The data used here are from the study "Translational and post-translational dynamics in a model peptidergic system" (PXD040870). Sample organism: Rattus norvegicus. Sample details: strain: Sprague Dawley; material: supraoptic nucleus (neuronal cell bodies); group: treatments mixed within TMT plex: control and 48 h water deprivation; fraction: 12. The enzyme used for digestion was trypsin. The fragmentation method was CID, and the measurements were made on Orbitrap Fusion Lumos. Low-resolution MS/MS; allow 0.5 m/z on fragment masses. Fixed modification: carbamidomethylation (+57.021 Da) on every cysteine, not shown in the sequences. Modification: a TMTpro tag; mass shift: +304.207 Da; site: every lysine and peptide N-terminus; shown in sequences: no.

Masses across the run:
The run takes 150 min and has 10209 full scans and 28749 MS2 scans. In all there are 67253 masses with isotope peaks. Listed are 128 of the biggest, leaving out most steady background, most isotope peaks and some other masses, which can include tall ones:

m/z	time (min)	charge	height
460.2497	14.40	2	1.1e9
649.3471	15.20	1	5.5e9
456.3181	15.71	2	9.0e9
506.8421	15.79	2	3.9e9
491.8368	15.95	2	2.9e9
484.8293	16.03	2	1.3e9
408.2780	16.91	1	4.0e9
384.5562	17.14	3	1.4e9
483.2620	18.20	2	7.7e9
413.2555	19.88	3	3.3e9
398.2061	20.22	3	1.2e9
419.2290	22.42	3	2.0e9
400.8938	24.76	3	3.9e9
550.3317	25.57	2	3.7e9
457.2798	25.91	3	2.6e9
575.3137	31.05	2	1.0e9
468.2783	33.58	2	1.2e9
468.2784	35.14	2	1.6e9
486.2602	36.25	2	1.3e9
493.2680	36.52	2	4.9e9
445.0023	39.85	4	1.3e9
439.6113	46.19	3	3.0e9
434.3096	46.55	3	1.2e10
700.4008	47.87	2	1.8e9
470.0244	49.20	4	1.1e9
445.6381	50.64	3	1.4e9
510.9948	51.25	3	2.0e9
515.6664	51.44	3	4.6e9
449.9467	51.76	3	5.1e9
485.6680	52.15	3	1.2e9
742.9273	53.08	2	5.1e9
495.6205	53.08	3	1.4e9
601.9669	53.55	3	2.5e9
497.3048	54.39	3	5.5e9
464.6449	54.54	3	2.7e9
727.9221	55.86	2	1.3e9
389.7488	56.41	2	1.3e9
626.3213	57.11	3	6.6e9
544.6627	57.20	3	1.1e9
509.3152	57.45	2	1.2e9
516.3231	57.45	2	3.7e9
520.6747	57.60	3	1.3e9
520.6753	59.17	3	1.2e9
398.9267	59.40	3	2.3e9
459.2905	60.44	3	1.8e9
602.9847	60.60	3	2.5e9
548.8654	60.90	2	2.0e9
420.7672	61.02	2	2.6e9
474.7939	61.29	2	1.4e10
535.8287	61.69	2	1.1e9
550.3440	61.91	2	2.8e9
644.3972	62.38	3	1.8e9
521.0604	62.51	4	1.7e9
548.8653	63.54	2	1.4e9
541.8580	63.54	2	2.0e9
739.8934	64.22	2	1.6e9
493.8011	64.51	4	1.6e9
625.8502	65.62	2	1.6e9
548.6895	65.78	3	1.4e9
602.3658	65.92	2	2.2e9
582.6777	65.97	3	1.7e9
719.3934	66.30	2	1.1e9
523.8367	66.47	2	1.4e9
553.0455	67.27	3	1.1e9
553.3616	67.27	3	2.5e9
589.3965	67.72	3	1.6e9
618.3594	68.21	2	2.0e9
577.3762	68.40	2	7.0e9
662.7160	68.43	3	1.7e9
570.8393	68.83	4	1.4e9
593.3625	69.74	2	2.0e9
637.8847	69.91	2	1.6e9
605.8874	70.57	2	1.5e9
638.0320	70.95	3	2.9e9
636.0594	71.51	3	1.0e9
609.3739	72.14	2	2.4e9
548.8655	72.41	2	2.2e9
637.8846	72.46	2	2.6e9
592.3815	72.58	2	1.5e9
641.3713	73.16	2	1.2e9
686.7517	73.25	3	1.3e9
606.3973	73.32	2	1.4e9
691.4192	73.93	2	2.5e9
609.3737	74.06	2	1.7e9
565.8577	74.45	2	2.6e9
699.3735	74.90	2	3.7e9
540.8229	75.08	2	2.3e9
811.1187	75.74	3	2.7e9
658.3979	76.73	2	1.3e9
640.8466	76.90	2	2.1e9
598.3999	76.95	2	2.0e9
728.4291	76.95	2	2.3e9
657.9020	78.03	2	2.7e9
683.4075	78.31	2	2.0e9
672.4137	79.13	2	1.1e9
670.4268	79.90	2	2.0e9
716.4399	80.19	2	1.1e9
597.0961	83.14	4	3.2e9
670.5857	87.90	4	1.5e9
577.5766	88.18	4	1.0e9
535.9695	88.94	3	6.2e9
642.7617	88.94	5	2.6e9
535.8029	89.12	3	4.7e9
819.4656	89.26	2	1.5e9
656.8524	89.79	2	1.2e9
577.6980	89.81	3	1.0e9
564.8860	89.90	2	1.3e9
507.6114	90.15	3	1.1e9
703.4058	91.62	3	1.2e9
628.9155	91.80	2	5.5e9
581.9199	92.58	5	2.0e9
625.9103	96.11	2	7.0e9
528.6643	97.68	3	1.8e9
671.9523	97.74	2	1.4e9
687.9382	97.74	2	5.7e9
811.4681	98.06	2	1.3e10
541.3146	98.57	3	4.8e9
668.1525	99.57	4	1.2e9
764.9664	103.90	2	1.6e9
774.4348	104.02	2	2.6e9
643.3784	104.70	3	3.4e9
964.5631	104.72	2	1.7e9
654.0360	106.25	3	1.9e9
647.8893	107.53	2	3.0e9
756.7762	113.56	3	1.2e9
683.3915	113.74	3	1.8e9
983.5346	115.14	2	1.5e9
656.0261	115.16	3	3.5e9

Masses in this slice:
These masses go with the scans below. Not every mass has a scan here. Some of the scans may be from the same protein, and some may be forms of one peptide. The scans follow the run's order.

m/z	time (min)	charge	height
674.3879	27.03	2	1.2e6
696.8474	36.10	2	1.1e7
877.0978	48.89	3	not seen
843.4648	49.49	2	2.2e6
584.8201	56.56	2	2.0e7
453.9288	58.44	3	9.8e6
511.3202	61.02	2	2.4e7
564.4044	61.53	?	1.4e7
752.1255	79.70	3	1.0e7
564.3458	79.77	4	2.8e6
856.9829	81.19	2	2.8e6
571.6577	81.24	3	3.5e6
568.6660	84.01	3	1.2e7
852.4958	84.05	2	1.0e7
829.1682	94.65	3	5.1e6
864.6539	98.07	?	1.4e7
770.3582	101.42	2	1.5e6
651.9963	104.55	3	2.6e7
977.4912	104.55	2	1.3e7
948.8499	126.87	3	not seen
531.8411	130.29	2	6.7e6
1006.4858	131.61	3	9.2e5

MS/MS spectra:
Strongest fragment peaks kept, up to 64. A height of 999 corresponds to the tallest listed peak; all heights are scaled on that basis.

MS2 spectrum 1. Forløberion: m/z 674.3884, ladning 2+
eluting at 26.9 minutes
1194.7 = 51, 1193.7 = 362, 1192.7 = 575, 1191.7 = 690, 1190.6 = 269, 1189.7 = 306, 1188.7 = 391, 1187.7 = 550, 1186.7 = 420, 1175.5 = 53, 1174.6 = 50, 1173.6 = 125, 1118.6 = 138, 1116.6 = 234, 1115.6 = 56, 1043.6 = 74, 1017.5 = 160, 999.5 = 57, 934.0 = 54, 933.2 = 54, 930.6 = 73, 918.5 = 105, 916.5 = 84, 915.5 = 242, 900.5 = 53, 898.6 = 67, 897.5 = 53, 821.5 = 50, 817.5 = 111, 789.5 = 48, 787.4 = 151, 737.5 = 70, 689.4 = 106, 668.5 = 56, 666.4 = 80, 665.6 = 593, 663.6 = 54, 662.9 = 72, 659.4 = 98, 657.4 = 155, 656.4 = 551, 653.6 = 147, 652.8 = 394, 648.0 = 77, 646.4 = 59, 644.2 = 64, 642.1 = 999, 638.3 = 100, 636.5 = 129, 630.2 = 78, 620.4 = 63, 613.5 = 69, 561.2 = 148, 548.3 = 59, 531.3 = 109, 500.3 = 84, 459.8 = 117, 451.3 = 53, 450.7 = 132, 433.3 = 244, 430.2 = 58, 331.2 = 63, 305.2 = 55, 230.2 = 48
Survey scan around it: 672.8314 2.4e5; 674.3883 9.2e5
Candidates, best first:
#1 QQQQTVVGR (confidence 0.99)
Protein: Receptor (chemosensory) transporter protein 4 (Rtp4, A0ABK0KWB4)
Peaks accounted for:
- y3, 331.2
- y4, 430.2
- b1, 433.3
- y5, 531.3
- b2, 561.2
- y6, 659.4
- p-H2O++, 665.6
- p-NH3++, 666.4
- b3, 689.4
- y7, 787.4
- a4, 789.5
- b4, 817.5
- y8-H2O, 897.5
- y8-NH3, 898.6
- b5-H2O, 900.5
- y8, 915.5
- y8 iso1, 916.5
- b5, 918.5
- b6-H2O, 999.5
- b6, 1017.5
- b7, 1116.6
- b8, 1173.6
- b8 iso1, 1174.6

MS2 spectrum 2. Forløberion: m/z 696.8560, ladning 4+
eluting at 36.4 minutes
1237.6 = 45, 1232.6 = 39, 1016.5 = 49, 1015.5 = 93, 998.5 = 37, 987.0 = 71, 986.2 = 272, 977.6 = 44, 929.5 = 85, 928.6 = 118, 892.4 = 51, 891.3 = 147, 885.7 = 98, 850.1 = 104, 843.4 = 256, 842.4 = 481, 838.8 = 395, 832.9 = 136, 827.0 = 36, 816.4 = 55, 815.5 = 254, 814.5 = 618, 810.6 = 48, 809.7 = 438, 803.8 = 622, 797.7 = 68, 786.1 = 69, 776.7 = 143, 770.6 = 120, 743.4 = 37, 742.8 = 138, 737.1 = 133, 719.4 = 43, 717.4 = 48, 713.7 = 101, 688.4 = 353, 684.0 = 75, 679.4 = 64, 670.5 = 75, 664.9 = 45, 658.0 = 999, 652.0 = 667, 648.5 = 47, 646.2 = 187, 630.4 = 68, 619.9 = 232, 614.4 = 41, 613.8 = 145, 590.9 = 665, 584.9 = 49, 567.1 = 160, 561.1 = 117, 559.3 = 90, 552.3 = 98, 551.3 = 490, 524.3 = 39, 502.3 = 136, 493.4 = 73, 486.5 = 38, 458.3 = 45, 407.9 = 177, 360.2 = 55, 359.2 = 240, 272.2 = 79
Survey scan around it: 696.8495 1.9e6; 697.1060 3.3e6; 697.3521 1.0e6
Candidates, best first:
#1 REHANIDAQSGSQASNPSATVSPR (confidence 0.99)
Protein: NAD-dependent protein deacetylase sirtuin-2 (Sirt2, Q5RJQ4)
Peaks accounted for:
- y2, 272.2
- y3, 359.2
- y3 iso1, 360.2
- y8++, 407.9
- y4, 458.3
- y5, 559.3
- b13+++, 567.1
- b14+++, 590.9
- b15+++, 619.9
- y6, 630.4
- b16+++, 658.0
- b9++, 670.5
- y7, 717.4
- b11++ or b19+++, 742.8
- b12++, 786.1
- b21+++, 809.7
- y8, 814.5
- y8 iso1, 815.5
- b22+++, 838.8
- b13++, 850.1
- b14++, 885.7
- b16++, 986.2
- y10-NH3, 998.5
- y10, 1015.5
- y10 iso1, 1016.5

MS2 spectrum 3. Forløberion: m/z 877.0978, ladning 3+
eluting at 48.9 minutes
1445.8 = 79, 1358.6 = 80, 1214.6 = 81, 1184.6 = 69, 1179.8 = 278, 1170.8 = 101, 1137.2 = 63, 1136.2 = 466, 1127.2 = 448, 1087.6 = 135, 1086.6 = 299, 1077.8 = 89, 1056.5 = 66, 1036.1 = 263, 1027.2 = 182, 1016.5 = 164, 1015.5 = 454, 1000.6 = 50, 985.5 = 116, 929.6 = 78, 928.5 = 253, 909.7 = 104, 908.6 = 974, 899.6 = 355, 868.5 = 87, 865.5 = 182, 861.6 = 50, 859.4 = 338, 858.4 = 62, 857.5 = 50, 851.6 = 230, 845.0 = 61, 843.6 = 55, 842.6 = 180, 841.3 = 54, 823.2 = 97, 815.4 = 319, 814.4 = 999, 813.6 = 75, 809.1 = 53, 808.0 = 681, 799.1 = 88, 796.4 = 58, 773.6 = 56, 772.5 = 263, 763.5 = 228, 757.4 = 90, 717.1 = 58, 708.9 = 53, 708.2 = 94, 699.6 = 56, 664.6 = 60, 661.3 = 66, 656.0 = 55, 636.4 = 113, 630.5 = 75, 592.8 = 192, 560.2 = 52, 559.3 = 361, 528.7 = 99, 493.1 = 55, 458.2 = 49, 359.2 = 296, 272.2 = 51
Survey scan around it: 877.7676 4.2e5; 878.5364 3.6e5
Relative to scan 2, the neutral mass is about 155.12 Da lighter. Recurring here: that scan's y2, y3, y4, y5, y6, y8 and y10. Moved by the same mass, divided by the ion's charge: that scan's b9++ to 592.8 (b8++ here), b12++ to 708.2 (b11++ here), b13++ to 772.5 (b12++ here), b14++ to 808.0 (b13++ here), b16++ to 908.6 (b15++ here).
Candidates, best first:
#1 EHAN(+0.98)IDAQSGSQASNPSATVSPR (confidence 0.95)
Protein: NAD-dependent protein deacetylase sirtuin-2 (Sirt2, Q5RJQ4)
Peaks accounted for:
- y2, 272.2
- y3, 359.2
- y4, 458.2
- b7++, 528.7
- y5, 559.3
- y5 iso1, 560.2
- b8++, 592.8
- y6, 630.5
- b9++, 636.4
- b11++, 708.2
- b4, 757.4
- b12-H2O++, 763.5
- b12++, 772.5
- y8-H2O, 796.4
- b13-H2O++, 799.1
- b13++, 808.0
- y8, 814.4
- y8 iso1, 815.4
- y17++, 823.2
- b14-H2O++, 842.6
- b14++, 851.6
- b15-H2O++, 899.6
- b15++, 908.6
- y9, 928.5
- y9 iso1, 929.6
- b6, 985.5
- b17++, 1000.6
- y10, 1015.5
- y10 iso1, 1016.5
- b18-H2O++, 1027.2
- b18++, 1036.1
- b7, 1056.5
- y11, 1086.6
- y11 iso1, 1087.6
- b20-H2O++, 1127.2
- b20++, 1136.2
- b21-H2O++, 1170.8
- b21++, 1179.8
- b8, 1184.6
- y12, 1214.6
- y14, 1358.6
- y15, 1445.8

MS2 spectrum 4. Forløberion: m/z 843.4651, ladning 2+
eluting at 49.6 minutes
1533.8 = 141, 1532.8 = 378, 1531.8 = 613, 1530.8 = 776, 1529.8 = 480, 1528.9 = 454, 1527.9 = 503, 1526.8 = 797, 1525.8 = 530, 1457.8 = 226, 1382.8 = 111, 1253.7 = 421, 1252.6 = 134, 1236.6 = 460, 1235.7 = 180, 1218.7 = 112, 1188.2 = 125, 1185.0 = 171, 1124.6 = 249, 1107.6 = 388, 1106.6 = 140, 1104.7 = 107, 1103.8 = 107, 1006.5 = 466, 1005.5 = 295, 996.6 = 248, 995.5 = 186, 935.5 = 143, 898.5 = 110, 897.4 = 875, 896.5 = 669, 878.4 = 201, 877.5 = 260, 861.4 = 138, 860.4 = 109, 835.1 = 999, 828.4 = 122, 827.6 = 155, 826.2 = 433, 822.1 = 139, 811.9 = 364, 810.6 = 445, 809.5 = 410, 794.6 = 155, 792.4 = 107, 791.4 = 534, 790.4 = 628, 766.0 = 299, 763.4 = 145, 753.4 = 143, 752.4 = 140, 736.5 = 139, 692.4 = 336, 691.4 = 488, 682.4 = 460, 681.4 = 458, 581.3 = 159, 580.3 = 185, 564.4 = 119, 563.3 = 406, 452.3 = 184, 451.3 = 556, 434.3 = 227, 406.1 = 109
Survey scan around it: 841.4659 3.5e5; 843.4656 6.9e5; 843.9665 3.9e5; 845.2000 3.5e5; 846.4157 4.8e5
Candidates, best first:
#1 EEQVSGATEK (confidence 0.99)
Protein: Dystonin (Dst, A0A8I5ZQD4)
Peaks accounted for:
- a1, 406.1
- b1, 434.3
- y1, 451.3
- y1 iso1, 452.3
- b2, 563.3
- b2 iso1, 564.4
- y2, 580.3
- y3, 681.4
- b3, 691.4
- y4, 752.4
- b4, 790.4
- y5, 809.5
- b5-NH3, 860.4
- b5, 877.5
- y6, 896.5
- y7, 995.5
- b7, 1005.5
- b8, 1106.6
- b9, 1235.7
- y9, 1252.6

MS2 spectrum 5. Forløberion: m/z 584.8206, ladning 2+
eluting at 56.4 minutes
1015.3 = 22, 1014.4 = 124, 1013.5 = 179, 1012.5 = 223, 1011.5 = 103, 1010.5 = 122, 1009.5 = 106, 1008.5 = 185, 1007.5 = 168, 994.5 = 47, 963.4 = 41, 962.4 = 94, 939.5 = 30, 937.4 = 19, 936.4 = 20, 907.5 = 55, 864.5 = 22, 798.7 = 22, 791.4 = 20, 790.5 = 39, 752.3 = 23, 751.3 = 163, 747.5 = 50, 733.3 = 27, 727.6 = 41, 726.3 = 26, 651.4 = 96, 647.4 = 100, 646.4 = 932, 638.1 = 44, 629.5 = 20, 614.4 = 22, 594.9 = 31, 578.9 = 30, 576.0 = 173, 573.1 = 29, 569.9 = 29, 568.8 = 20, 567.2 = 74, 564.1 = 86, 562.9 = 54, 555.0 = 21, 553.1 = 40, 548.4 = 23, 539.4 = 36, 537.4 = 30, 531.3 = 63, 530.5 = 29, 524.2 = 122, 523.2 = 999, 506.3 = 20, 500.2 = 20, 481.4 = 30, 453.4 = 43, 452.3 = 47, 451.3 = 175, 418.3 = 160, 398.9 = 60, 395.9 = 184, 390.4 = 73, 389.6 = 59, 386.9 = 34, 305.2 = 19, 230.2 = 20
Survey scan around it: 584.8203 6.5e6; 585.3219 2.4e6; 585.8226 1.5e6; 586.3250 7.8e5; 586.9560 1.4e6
Candidates, best first:
#1 ILDTCSR (confidence 0.85)
#2 LLDTCSR (confidence 0.10)
Protein: Metabotropic glutamate receptor 3 (Grm3, P31422) (or a close relative)
Fragments explained for the leading candidate:
- a1, 390.4
- b1, 418.3
- y4, 523.2
- y4 iso1, 524.2
- b2, 531.3
- p-H2O++, 576.0
- b3, 646.4
- b3 iso1, 647.4
- y6-H2O, 733.3
- b4, 747.5
- y6, 751.3
- y6 iso1, 752.3
- b5, 907.5
- b6, 994.5

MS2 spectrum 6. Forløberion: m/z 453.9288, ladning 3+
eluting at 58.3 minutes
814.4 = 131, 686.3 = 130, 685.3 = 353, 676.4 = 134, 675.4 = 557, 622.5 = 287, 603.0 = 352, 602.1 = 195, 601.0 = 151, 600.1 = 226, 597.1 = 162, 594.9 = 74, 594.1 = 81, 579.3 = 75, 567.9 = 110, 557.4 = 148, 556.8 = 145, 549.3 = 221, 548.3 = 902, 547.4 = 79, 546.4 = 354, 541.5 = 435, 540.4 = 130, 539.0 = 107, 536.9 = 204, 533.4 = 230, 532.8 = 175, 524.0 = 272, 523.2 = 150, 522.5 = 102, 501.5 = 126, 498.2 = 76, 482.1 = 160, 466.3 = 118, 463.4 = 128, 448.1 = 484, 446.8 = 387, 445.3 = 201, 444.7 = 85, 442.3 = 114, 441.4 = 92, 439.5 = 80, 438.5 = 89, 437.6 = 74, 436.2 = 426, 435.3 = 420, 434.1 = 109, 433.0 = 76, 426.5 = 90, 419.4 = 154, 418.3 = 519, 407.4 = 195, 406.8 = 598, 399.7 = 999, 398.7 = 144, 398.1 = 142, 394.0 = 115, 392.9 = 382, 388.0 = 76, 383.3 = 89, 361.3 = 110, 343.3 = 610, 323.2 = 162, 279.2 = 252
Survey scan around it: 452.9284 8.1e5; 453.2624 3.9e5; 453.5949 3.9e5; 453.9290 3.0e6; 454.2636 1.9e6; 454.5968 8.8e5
Candidates, best first:
#1 LQEHLRPY (confidence 0.99)
Protein: Apolipoprotein A-IV (Apoa4, P02651)
Peaks accounted for:
- y2, 279.2
- y5++, 343.3
- b4++, 406.8
- b1, 418.3
- b1 iso1, 419.4
- y3, 435.3
- p-H2O+++, 448.1
- b6++, 541.5
- b2, 546.4
- b2 iso1, 547.4
- y4, 548.3
- y4 iso1, 549.3
- b3, 675.4
- b3 iso1, 676.4
- y5, 685.3
- y5 iso1, 686.3
- y6, 814.4

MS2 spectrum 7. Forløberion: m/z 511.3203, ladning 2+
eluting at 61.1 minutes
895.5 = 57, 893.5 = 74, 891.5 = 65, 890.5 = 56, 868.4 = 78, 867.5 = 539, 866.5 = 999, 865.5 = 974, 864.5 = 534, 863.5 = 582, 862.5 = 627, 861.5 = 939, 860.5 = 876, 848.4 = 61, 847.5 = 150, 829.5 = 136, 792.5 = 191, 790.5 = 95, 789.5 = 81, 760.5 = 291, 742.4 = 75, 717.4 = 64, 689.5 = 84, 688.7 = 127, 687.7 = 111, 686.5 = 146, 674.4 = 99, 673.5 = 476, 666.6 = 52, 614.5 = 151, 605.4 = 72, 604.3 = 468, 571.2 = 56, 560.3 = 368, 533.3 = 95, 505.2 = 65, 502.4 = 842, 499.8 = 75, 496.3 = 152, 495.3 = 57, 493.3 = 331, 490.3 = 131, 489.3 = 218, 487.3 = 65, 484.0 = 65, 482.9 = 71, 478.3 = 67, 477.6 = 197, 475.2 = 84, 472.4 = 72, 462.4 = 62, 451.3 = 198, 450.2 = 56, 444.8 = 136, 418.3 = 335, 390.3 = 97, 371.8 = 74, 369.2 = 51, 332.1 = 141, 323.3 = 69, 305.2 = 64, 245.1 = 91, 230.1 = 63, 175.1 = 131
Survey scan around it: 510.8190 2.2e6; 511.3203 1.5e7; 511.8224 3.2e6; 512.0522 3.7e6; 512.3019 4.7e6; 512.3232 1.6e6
Candidates, best first:
#1 LAALSSR (confidence 0.99)
Protein: PTPRF interacting protein alpha 2 (Ppfia2, A0A8I6AM56)
Peaks accounted for:
- y1, 175.1
- y2-NH3, 245.1
- y3-NH3, 332.1
- a1, 390.3
- b1, 418.3
- y4, 462.4
- b2, 489.3
- p-H2O++, 502.4
- y5, 533.3
- b3, 560.3
- y6, 604.3
- y6 iso1, 605.4
- b4, 673.5
- b4 iso1, 674.4
- b5-H2O, 742.4
- b5, 760.5
- b6-H2O, 829.5
- b6, 847.5
- b6 iso1, 848.4

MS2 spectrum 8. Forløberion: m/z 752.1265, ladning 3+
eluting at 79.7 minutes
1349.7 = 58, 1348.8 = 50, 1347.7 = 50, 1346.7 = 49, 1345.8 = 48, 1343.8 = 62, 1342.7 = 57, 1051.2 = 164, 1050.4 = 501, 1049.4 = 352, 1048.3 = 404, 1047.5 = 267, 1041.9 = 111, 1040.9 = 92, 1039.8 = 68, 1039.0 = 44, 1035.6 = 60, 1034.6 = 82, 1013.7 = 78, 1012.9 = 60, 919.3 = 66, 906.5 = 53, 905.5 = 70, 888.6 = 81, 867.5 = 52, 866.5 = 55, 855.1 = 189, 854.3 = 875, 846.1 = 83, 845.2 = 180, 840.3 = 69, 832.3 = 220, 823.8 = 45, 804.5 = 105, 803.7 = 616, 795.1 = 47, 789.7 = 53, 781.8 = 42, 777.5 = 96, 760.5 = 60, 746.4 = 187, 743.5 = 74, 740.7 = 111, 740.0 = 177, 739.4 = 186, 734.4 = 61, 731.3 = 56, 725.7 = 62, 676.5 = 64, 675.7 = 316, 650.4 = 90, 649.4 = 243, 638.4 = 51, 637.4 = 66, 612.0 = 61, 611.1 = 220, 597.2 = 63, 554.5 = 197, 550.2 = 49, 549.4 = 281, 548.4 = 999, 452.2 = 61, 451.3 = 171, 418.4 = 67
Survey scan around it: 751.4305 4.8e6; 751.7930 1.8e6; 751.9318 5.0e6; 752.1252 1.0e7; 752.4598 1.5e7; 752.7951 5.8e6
Candidates, best first:
#1 LKQEIEQQTPK (confidence 0.99)
Protein: Dystonin (Dst, A0A8I5ZQD4)
Peaks accounted for:
- b1, 418.4
- y1, 451.3
- y1 iso1, 452.2
- y2, 548.4
- y2 iso1, 549.4
- b4++, 554.5
- b5++, 611.1
- y3, 649.4
- y3 iso1, 650.4
- b6++, 675.7
- b7++, 739.4
- p-H2O+++, 746.4
- y4-NH3, 760.5
- y4, 777.5
- b8++, 803.7
- b9-H2O++, 845.2
- b9++, 854.3
- y5-NH3, 888.6
- y5, 905.5
- y5 iso1, 906.5
- y10++, 919.3
- y6, 1034.6
- y6 iso1, 1035.6
- b6, 1349.7

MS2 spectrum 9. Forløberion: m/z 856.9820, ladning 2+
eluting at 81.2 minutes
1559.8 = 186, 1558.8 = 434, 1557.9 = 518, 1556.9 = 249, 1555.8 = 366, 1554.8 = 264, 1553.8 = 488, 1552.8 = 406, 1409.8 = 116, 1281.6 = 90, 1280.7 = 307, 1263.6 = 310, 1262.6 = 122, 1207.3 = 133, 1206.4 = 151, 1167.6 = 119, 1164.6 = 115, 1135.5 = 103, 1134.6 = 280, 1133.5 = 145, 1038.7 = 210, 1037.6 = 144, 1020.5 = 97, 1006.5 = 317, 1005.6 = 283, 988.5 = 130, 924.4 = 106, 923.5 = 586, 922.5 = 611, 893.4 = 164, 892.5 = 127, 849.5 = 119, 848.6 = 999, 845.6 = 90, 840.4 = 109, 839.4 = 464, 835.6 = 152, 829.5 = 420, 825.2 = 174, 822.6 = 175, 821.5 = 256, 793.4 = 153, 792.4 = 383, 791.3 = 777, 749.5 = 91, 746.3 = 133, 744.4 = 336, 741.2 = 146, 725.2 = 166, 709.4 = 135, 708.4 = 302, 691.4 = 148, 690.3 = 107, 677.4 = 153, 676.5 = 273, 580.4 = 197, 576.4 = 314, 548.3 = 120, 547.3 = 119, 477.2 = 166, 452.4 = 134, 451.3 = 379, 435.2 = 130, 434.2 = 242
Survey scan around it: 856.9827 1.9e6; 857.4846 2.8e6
Candidates, best first:
#1 ELEDTIQEK (confidence 0.99)
Protein: Dystonin (Dst, A0A8I5ZQD4)
Peaks accounted for:
- b1, 434.2
- y1, 451.3
- y1 iso1, 452.4
- b2, 547.3
- y2, 580.4
- b3, 676.5
- b3 iso1, 677.4
- y3-NH3, 691.4
- y3, 708.4
- y3 iso1, 709.4
- b4, 791.3
- b4 iso1, 792.4
- y4, 821.5
- y4 iso1, 822.6
- b5, 892.5
- y5, 922.5
- b6, 1005.6
- y6, 1037.6
- b7, 1133.5
- b8, 1262.6

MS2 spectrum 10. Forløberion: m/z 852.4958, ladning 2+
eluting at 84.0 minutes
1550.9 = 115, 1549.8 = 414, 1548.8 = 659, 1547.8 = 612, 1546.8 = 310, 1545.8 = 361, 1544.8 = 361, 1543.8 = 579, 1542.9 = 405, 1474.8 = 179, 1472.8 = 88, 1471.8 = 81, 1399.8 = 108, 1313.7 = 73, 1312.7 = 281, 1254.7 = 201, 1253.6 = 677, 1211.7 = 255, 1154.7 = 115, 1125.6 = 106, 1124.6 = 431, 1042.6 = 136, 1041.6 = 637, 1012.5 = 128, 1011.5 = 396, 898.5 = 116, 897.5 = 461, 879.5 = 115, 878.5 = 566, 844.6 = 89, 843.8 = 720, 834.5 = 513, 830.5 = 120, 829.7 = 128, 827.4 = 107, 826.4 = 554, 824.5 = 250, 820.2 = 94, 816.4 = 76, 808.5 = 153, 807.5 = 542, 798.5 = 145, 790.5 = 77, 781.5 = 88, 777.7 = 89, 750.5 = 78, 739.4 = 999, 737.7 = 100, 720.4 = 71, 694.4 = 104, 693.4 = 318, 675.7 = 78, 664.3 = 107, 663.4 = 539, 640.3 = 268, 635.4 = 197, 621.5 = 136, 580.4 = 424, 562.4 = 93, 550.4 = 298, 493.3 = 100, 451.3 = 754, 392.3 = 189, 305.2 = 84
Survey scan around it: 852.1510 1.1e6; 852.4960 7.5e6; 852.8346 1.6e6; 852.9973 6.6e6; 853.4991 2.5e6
Candidates, best first:
#1 STGLYANLEK (confidence 0.99)
Protein: NAD-dependent protein deacetylase sirtuin-2 (Sirt2, Q5RJQ4)
Peaks accounted for:
- b1, 392.3
- y1, 451.3
- b2, 493.3
- b3, 550.4
- y2-H2O, 562.4
- y2, 580.4
- a4, 635.4
- b4, 663.4
- b4 iso1, 664.3
- y3, 693.4
- y3 iso1, 694.4
- y4-NH3, 790.5
- y4, 807.5
- y4 iso1, 808.5
- b5, 826.4
- b5 iso1, 827.4
- p-H2O++, 843.8
- y5, 878.5
- b6, 897.5
- b6 iso1, 898.5
- b7, 1011.5
- b7 iso1, 1012.5
- y6, 1041.6
- y6 iso1, 1042.6
- b8, 1124.6
- b8 iso1, 1125.6
- y7, 1154.7
- y8, 1211.7
- b9, 1253.6
- b9 iso1, 1254.7
- y9, 1312.7
- y9 iso1, 1313.7

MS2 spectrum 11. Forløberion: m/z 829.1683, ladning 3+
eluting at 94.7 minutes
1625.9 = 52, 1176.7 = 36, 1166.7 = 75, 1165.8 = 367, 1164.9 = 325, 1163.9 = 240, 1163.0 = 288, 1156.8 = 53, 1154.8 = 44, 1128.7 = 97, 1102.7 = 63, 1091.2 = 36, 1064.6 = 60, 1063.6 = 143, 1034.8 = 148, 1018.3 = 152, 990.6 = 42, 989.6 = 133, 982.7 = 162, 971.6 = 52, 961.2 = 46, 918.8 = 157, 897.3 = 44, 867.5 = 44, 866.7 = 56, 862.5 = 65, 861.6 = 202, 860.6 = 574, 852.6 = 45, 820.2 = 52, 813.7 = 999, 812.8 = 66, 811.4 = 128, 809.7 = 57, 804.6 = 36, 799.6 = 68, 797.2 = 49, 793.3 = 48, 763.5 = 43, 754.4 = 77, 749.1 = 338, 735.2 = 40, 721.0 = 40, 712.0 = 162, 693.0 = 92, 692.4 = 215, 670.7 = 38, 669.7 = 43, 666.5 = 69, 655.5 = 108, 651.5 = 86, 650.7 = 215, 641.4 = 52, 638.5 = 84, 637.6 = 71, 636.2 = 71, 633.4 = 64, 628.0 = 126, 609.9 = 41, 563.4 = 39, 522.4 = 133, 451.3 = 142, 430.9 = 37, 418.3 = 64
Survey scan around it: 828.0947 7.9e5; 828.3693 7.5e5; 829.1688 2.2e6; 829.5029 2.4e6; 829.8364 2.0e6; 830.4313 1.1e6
Candidates, best first:
#1 IFQKEEIEPLQAK (confidence 0.99)
Protein: Dystonin (Dst, A0A8I5ZQD4)
Peaks accounted for:
- b1, 418.3
- y5++, 430.9
- y1, 451.3
- y2, 522.4
- b4++, 563.4
- b5++, 628.0
- y3-NH3, 633.4
- b6++, 692.4
- b7++, 749.1
- y4, 763.5
- b8-H2O++, 804.6
- b8++, 813.7
- y5, 860.6
- y5 iso1, 861.6
- y10++, 897.3
- b10++, 918.8
- y11++, 961.2
- y6-H2O, 971.6
- b11++, 982.7
- y6, 989.6
- y6 iso1, 990.6
- b12++, 1018.3
- y12++, 1034.8
- y7, 1102.7
- b8, 1625.9

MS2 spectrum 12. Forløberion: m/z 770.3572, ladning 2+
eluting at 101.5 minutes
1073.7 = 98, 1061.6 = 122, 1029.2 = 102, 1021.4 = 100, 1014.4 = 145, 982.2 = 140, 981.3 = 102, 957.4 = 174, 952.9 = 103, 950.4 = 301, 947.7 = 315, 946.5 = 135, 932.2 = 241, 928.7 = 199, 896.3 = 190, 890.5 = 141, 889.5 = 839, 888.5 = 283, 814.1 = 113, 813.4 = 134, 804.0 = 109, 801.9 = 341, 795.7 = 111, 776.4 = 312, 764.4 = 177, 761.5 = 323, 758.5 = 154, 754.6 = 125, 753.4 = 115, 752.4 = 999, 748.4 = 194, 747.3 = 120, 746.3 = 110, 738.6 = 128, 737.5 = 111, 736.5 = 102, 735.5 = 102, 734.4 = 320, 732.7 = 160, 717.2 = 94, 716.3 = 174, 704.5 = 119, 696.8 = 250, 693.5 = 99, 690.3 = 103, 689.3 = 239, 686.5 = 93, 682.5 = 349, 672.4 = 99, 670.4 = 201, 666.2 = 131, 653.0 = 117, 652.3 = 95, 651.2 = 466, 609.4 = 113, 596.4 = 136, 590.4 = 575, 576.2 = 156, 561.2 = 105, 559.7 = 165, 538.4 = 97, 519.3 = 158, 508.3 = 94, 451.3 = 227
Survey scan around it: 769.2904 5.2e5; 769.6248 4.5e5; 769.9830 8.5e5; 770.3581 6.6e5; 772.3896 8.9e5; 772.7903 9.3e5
Candidates, best first:
#1 DVAWLGDCDQG (confidence 0.99)
Protein: NAD-dependent protein deacetylase sirtuin-2 (Sirt2, Q5RJQ4)
Peaks accounted for:
- b2, 519.3
- y5-H2O, 576.2
- b3, 590.4
- y6, 651.2
- y6 iso1, 652.3
- y7-H2O, 746.3
- y7-NH3, 747.3
- b4-H2O, 758.5
- p-H2O++, 761.5
- y7, 764.4
- b4, 776.4
- b5, 889.5
- b5 iso1, 890.5
- b6, 946.5
- y8, 950.4
- y9, 1021.4
- b7, 1061.6

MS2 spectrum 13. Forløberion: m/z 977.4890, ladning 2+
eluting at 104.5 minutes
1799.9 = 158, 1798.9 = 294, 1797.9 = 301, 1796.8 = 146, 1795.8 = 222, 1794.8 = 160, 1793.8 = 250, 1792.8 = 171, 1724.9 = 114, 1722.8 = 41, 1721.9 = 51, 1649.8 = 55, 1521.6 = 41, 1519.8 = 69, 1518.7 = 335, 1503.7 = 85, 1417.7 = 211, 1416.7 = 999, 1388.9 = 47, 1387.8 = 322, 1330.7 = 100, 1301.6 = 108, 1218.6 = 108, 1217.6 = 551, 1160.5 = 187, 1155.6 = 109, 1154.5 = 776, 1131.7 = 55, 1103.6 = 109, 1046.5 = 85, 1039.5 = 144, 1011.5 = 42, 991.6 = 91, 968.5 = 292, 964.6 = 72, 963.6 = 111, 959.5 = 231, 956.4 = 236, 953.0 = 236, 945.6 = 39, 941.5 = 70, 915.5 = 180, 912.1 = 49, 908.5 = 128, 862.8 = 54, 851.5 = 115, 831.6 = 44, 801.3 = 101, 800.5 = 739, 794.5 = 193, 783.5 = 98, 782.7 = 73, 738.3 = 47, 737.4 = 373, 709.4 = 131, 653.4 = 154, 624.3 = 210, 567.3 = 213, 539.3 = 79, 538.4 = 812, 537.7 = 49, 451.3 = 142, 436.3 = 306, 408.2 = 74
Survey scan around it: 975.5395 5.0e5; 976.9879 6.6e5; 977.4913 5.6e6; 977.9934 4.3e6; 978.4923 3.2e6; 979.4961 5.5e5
Candidates, best first:
#1 MMGLGGGMDFDSK (confidence 0.99)
Protein: NAD-dependent protein deacetylase sirtuin-2 (Sirt2, Q5RJQ4)
Peaks accounted for:
- a1, 408.2
- b1, 436.3
- y1, 451.3
- y2, 538.4
- b2, 567.3
- b3, 624.3
- y3, 653.4
- a4, 709.4
- b4, 737.4
- b4 iso1, 738.3
- b5, 794.5
- y4, 800.5
- b6, 851.5
- b7, 908.5
- y5, 915.5
- p-H2O++, 968.5
- a8, 1011.5
- b8, 1039.5
- y6, 1046.5
- y7, 1103.6
- b9, 1154.5
- b9 iso1, 1155.6
- y8, 1160.5
- y9, 1217.6
- y9 iso1, 1218.6
- b10, 1301.6
- y10, 1330.7
- y11, 1387.8
- y11 iso1, 1388.9
- b11, 1416.7
- b11 iso1, 1417.7
- b12, 1503.7
- y12, 1518.7
- y12 iso1, 1519.8

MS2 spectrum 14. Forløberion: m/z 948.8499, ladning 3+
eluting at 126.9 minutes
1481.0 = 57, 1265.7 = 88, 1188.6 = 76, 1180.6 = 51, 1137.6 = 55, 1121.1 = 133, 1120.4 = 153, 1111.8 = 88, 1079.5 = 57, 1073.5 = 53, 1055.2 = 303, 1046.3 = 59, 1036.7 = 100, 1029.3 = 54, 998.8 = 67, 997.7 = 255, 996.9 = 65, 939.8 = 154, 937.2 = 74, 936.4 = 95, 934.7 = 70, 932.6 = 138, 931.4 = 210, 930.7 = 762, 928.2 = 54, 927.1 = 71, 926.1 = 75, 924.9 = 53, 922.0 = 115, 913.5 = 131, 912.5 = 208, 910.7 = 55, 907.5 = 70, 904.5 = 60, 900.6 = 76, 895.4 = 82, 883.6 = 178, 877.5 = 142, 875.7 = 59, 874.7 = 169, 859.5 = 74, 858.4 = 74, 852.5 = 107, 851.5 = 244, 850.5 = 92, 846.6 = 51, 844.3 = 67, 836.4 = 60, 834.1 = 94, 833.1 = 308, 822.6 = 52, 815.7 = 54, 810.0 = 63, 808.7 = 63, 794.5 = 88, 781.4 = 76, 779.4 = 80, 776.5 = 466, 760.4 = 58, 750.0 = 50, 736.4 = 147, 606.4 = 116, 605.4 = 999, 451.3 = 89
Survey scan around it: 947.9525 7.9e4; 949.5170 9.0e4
Candidates, best first:
#1 LQTFLETQSQALTEVDMPGK (confidence 0.99)
Protein: Dystonin (Dst, A0A8I5ZQD4)
Peaks accounted for:
- y1, 451.3
- y3, 605.4
- y3 iso1, 606.4
- y4, 736.4
- b11++, 776.5
- b4, 794.5
- b12++, 833.1
- y5, 851.5
- y5 iso1, 852.5
- b13-H2O++, 874.7
- b13++, 883.6
- b5, 907.5
- b15++, 997.7
- b6, 1036.7
- b16++, 1055.2
- y7, 1079.5
- b17-H2O++, 1111.8
- b17++ or b7-NH3, 1120.4
- b7, 1137.6
- y8, 1180.6
- b19-H2O++, 1188.6
- b8, 1265.7
- b10, 1481.0

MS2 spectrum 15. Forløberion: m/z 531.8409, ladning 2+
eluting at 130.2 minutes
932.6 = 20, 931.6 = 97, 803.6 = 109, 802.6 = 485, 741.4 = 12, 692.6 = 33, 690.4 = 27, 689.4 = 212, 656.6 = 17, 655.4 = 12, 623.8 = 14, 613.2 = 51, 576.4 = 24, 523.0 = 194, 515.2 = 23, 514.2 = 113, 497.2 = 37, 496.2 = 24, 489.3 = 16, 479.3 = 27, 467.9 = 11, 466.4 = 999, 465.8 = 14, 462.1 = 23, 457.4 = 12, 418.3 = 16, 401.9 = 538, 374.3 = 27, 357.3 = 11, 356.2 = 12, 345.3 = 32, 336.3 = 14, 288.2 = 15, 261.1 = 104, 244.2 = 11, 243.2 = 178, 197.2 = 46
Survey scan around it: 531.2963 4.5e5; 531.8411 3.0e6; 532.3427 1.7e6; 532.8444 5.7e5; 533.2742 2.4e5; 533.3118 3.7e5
Candidates, best first:
#1 IASLLEI (confidence 0.70)
#2 LASLIEI (confidence 0.20)
#3 LASLLEL (confidence 0.05)
Protein: Dystonin (Dst, A0A8I5ZQD4) (or a close relative)
Fragments explained for the leading candidate:
- y2-H2O, 243.2
- y2, 261.1
- y3, 374.3
- b1, 418.3
- b2, 489.3
- p-H2O++, 523.0
- b3, 576.4
- b4, 689.4
- b4 iso1, 690.4
- b5, 802.6
- b5 iso1, 803.6
- b6, 931.6
- b6 iso1, 932.6

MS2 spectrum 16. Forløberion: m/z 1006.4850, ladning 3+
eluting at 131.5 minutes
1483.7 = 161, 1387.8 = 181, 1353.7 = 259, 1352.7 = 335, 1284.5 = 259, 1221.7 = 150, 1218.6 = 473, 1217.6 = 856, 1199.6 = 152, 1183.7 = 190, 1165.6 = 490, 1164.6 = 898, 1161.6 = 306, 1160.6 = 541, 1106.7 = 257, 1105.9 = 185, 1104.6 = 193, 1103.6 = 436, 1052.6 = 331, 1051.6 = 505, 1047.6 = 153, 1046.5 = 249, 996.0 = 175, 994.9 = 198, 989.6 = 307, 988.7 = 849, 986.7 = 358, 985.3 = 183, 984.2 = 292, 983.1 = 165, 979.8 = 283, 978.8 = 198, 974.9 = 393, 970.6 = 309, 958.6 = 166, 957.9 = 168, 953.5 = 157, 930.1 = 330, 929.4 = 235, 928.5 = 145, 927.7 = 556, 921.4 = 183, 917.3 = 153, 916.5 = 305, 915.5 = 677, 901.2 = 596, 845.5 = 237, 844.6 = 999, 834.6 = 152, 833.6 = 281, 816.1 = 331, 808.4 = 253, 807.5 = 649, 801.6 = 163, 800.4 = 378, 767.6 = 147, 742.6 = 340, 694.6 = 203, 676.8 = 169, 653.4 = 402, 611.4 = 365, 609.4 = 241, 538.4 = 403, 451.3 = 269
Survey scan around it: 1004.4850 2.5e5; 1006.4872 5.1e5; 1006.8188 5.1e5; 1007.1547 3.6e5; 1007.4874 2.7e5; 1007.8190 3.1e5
Compared with scan 13, this peptide measures about 1063.47 Da heavier. The peaks in common include that scan's y3, y4, y5, y6, y7, y8, y9 and y11.
Candidates, best first:
#1 TGQTDPFLGMMM(+15.99)GLGGGMDFDSK (confidence 0.95)
Protein: NAD-dependent protein deacetylase sirtuin-2 (Sirt2, Q5RJQ4)
Peaks accounted for:
- y1, 451.3
- y2, 538.4
- y9++, 609.4
- y3, 653.4
- y11++, 694.6
- b11++, 742.6
- y4, 800.4
- y4 iso1, 801.6
- b5, 807.5
- b5 iso1, 808.4
- b12++, 816.1
- y13++, 833.6
- b13++, 844.6
- b14++, 901.2
- y5, 915.5
- y5 iso1, 916.5
- y15++, 927.7
- b15++, 929.4
- b16++, 957.9
- y16++, 984.2
- b17++, 986.7
- y6, 1046.5
- y6 iso1, 1047.6
- b7, 1051.6
- b7 iso1, 1052.6
- y7, 1103.6
- y7 iso1, 1104.6
- y18++, 1105.9
- y8, 1160.6
- y8 iso1, 1161.6
- b8, 1164.6
- b8 iso1, 1165.6
- y9-H2O, 1199.6
- y9, 1217.6
- y9 iso1, 1218.6
- b9, 1221.7
- b22++, 1284.5
- b10, 1352.7
- b10 iso1, 1353.7
- y11, 1387.8
- b11, 1483.7

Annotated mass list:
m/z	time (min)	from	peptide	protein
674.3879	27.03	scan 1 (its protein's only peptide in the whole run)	QQQQTVVGR	Rtp4 (rests on one peptide)
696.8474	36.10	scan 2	REHANIDAQSGSQASNPSATVSPR	Sirt2
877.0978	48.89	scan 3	EHAN(+0.98)IDAQSGSQASNPSATVSPR	Sirt2
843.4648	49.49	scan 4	EEQVSGATEK	Dst
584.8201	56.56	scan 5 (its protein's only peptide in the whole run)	ILDTCSR	Grm3 (or a close relative) (rests on one peptide)
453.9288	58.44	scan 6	LQEHLRPY	Apoa4
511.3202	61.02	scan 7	LAALSSR	Ppfia2
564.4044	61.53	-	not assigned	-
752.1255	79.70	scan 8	LKQEIEQQTPK	Dst
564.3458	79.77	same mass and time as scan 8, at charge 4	LKQEIEQQTPK	Dst
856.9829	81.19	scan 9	ELEDTIQEK	Dst
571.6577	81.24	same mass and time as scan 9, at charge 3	ELEDTIQEK	Dst
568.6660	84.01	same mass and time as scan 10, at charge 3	STGLYANLEK	Sirt2
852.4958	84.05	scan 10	STGLYANLEK	Sirt2
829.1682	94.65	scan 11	IFQKEEIEPLQAK	Dst
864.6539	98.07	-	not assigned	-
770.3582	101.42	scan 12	DVAWLGDCDQG	Sirt2
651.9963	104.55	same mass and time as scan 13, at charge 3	MMGLGGGMDFDSK	Sirt2
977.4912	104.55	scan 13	MMGLGGGMDFDSK	Sirt2
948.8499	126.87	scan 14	LQTFLETQSQALTEVDMPGK	Dst
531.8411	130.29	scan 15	IASLLEI (I or L uncertain)	Dst (or a close relative)
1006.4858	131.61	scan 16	TGQTDPFLGMMM(+15.99)GLGGGMDFDSK	Sirt2

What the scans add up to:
- Scans 2, 3, 10, 12, 13 and 16: 6 peptides of NAD-dependent protein deacetylase sirtuin-2 (Sirt2, Q5RJQ4). These scans cover residues 63-72, 253-275, 280-290 and 309-332 of its 350 residues.
- Scans 4, 8, 9, 11, 14 and 15: 6 peptides of Dystonin (Dst, A0A8I5ZQD4). These scans cover residues 3319-3325, 4371-4390, 4448-4456, 4875-4885, 5366-5375 and 5419-5431 of its 7701 residues. 1 of the peptides could also come from a close relative.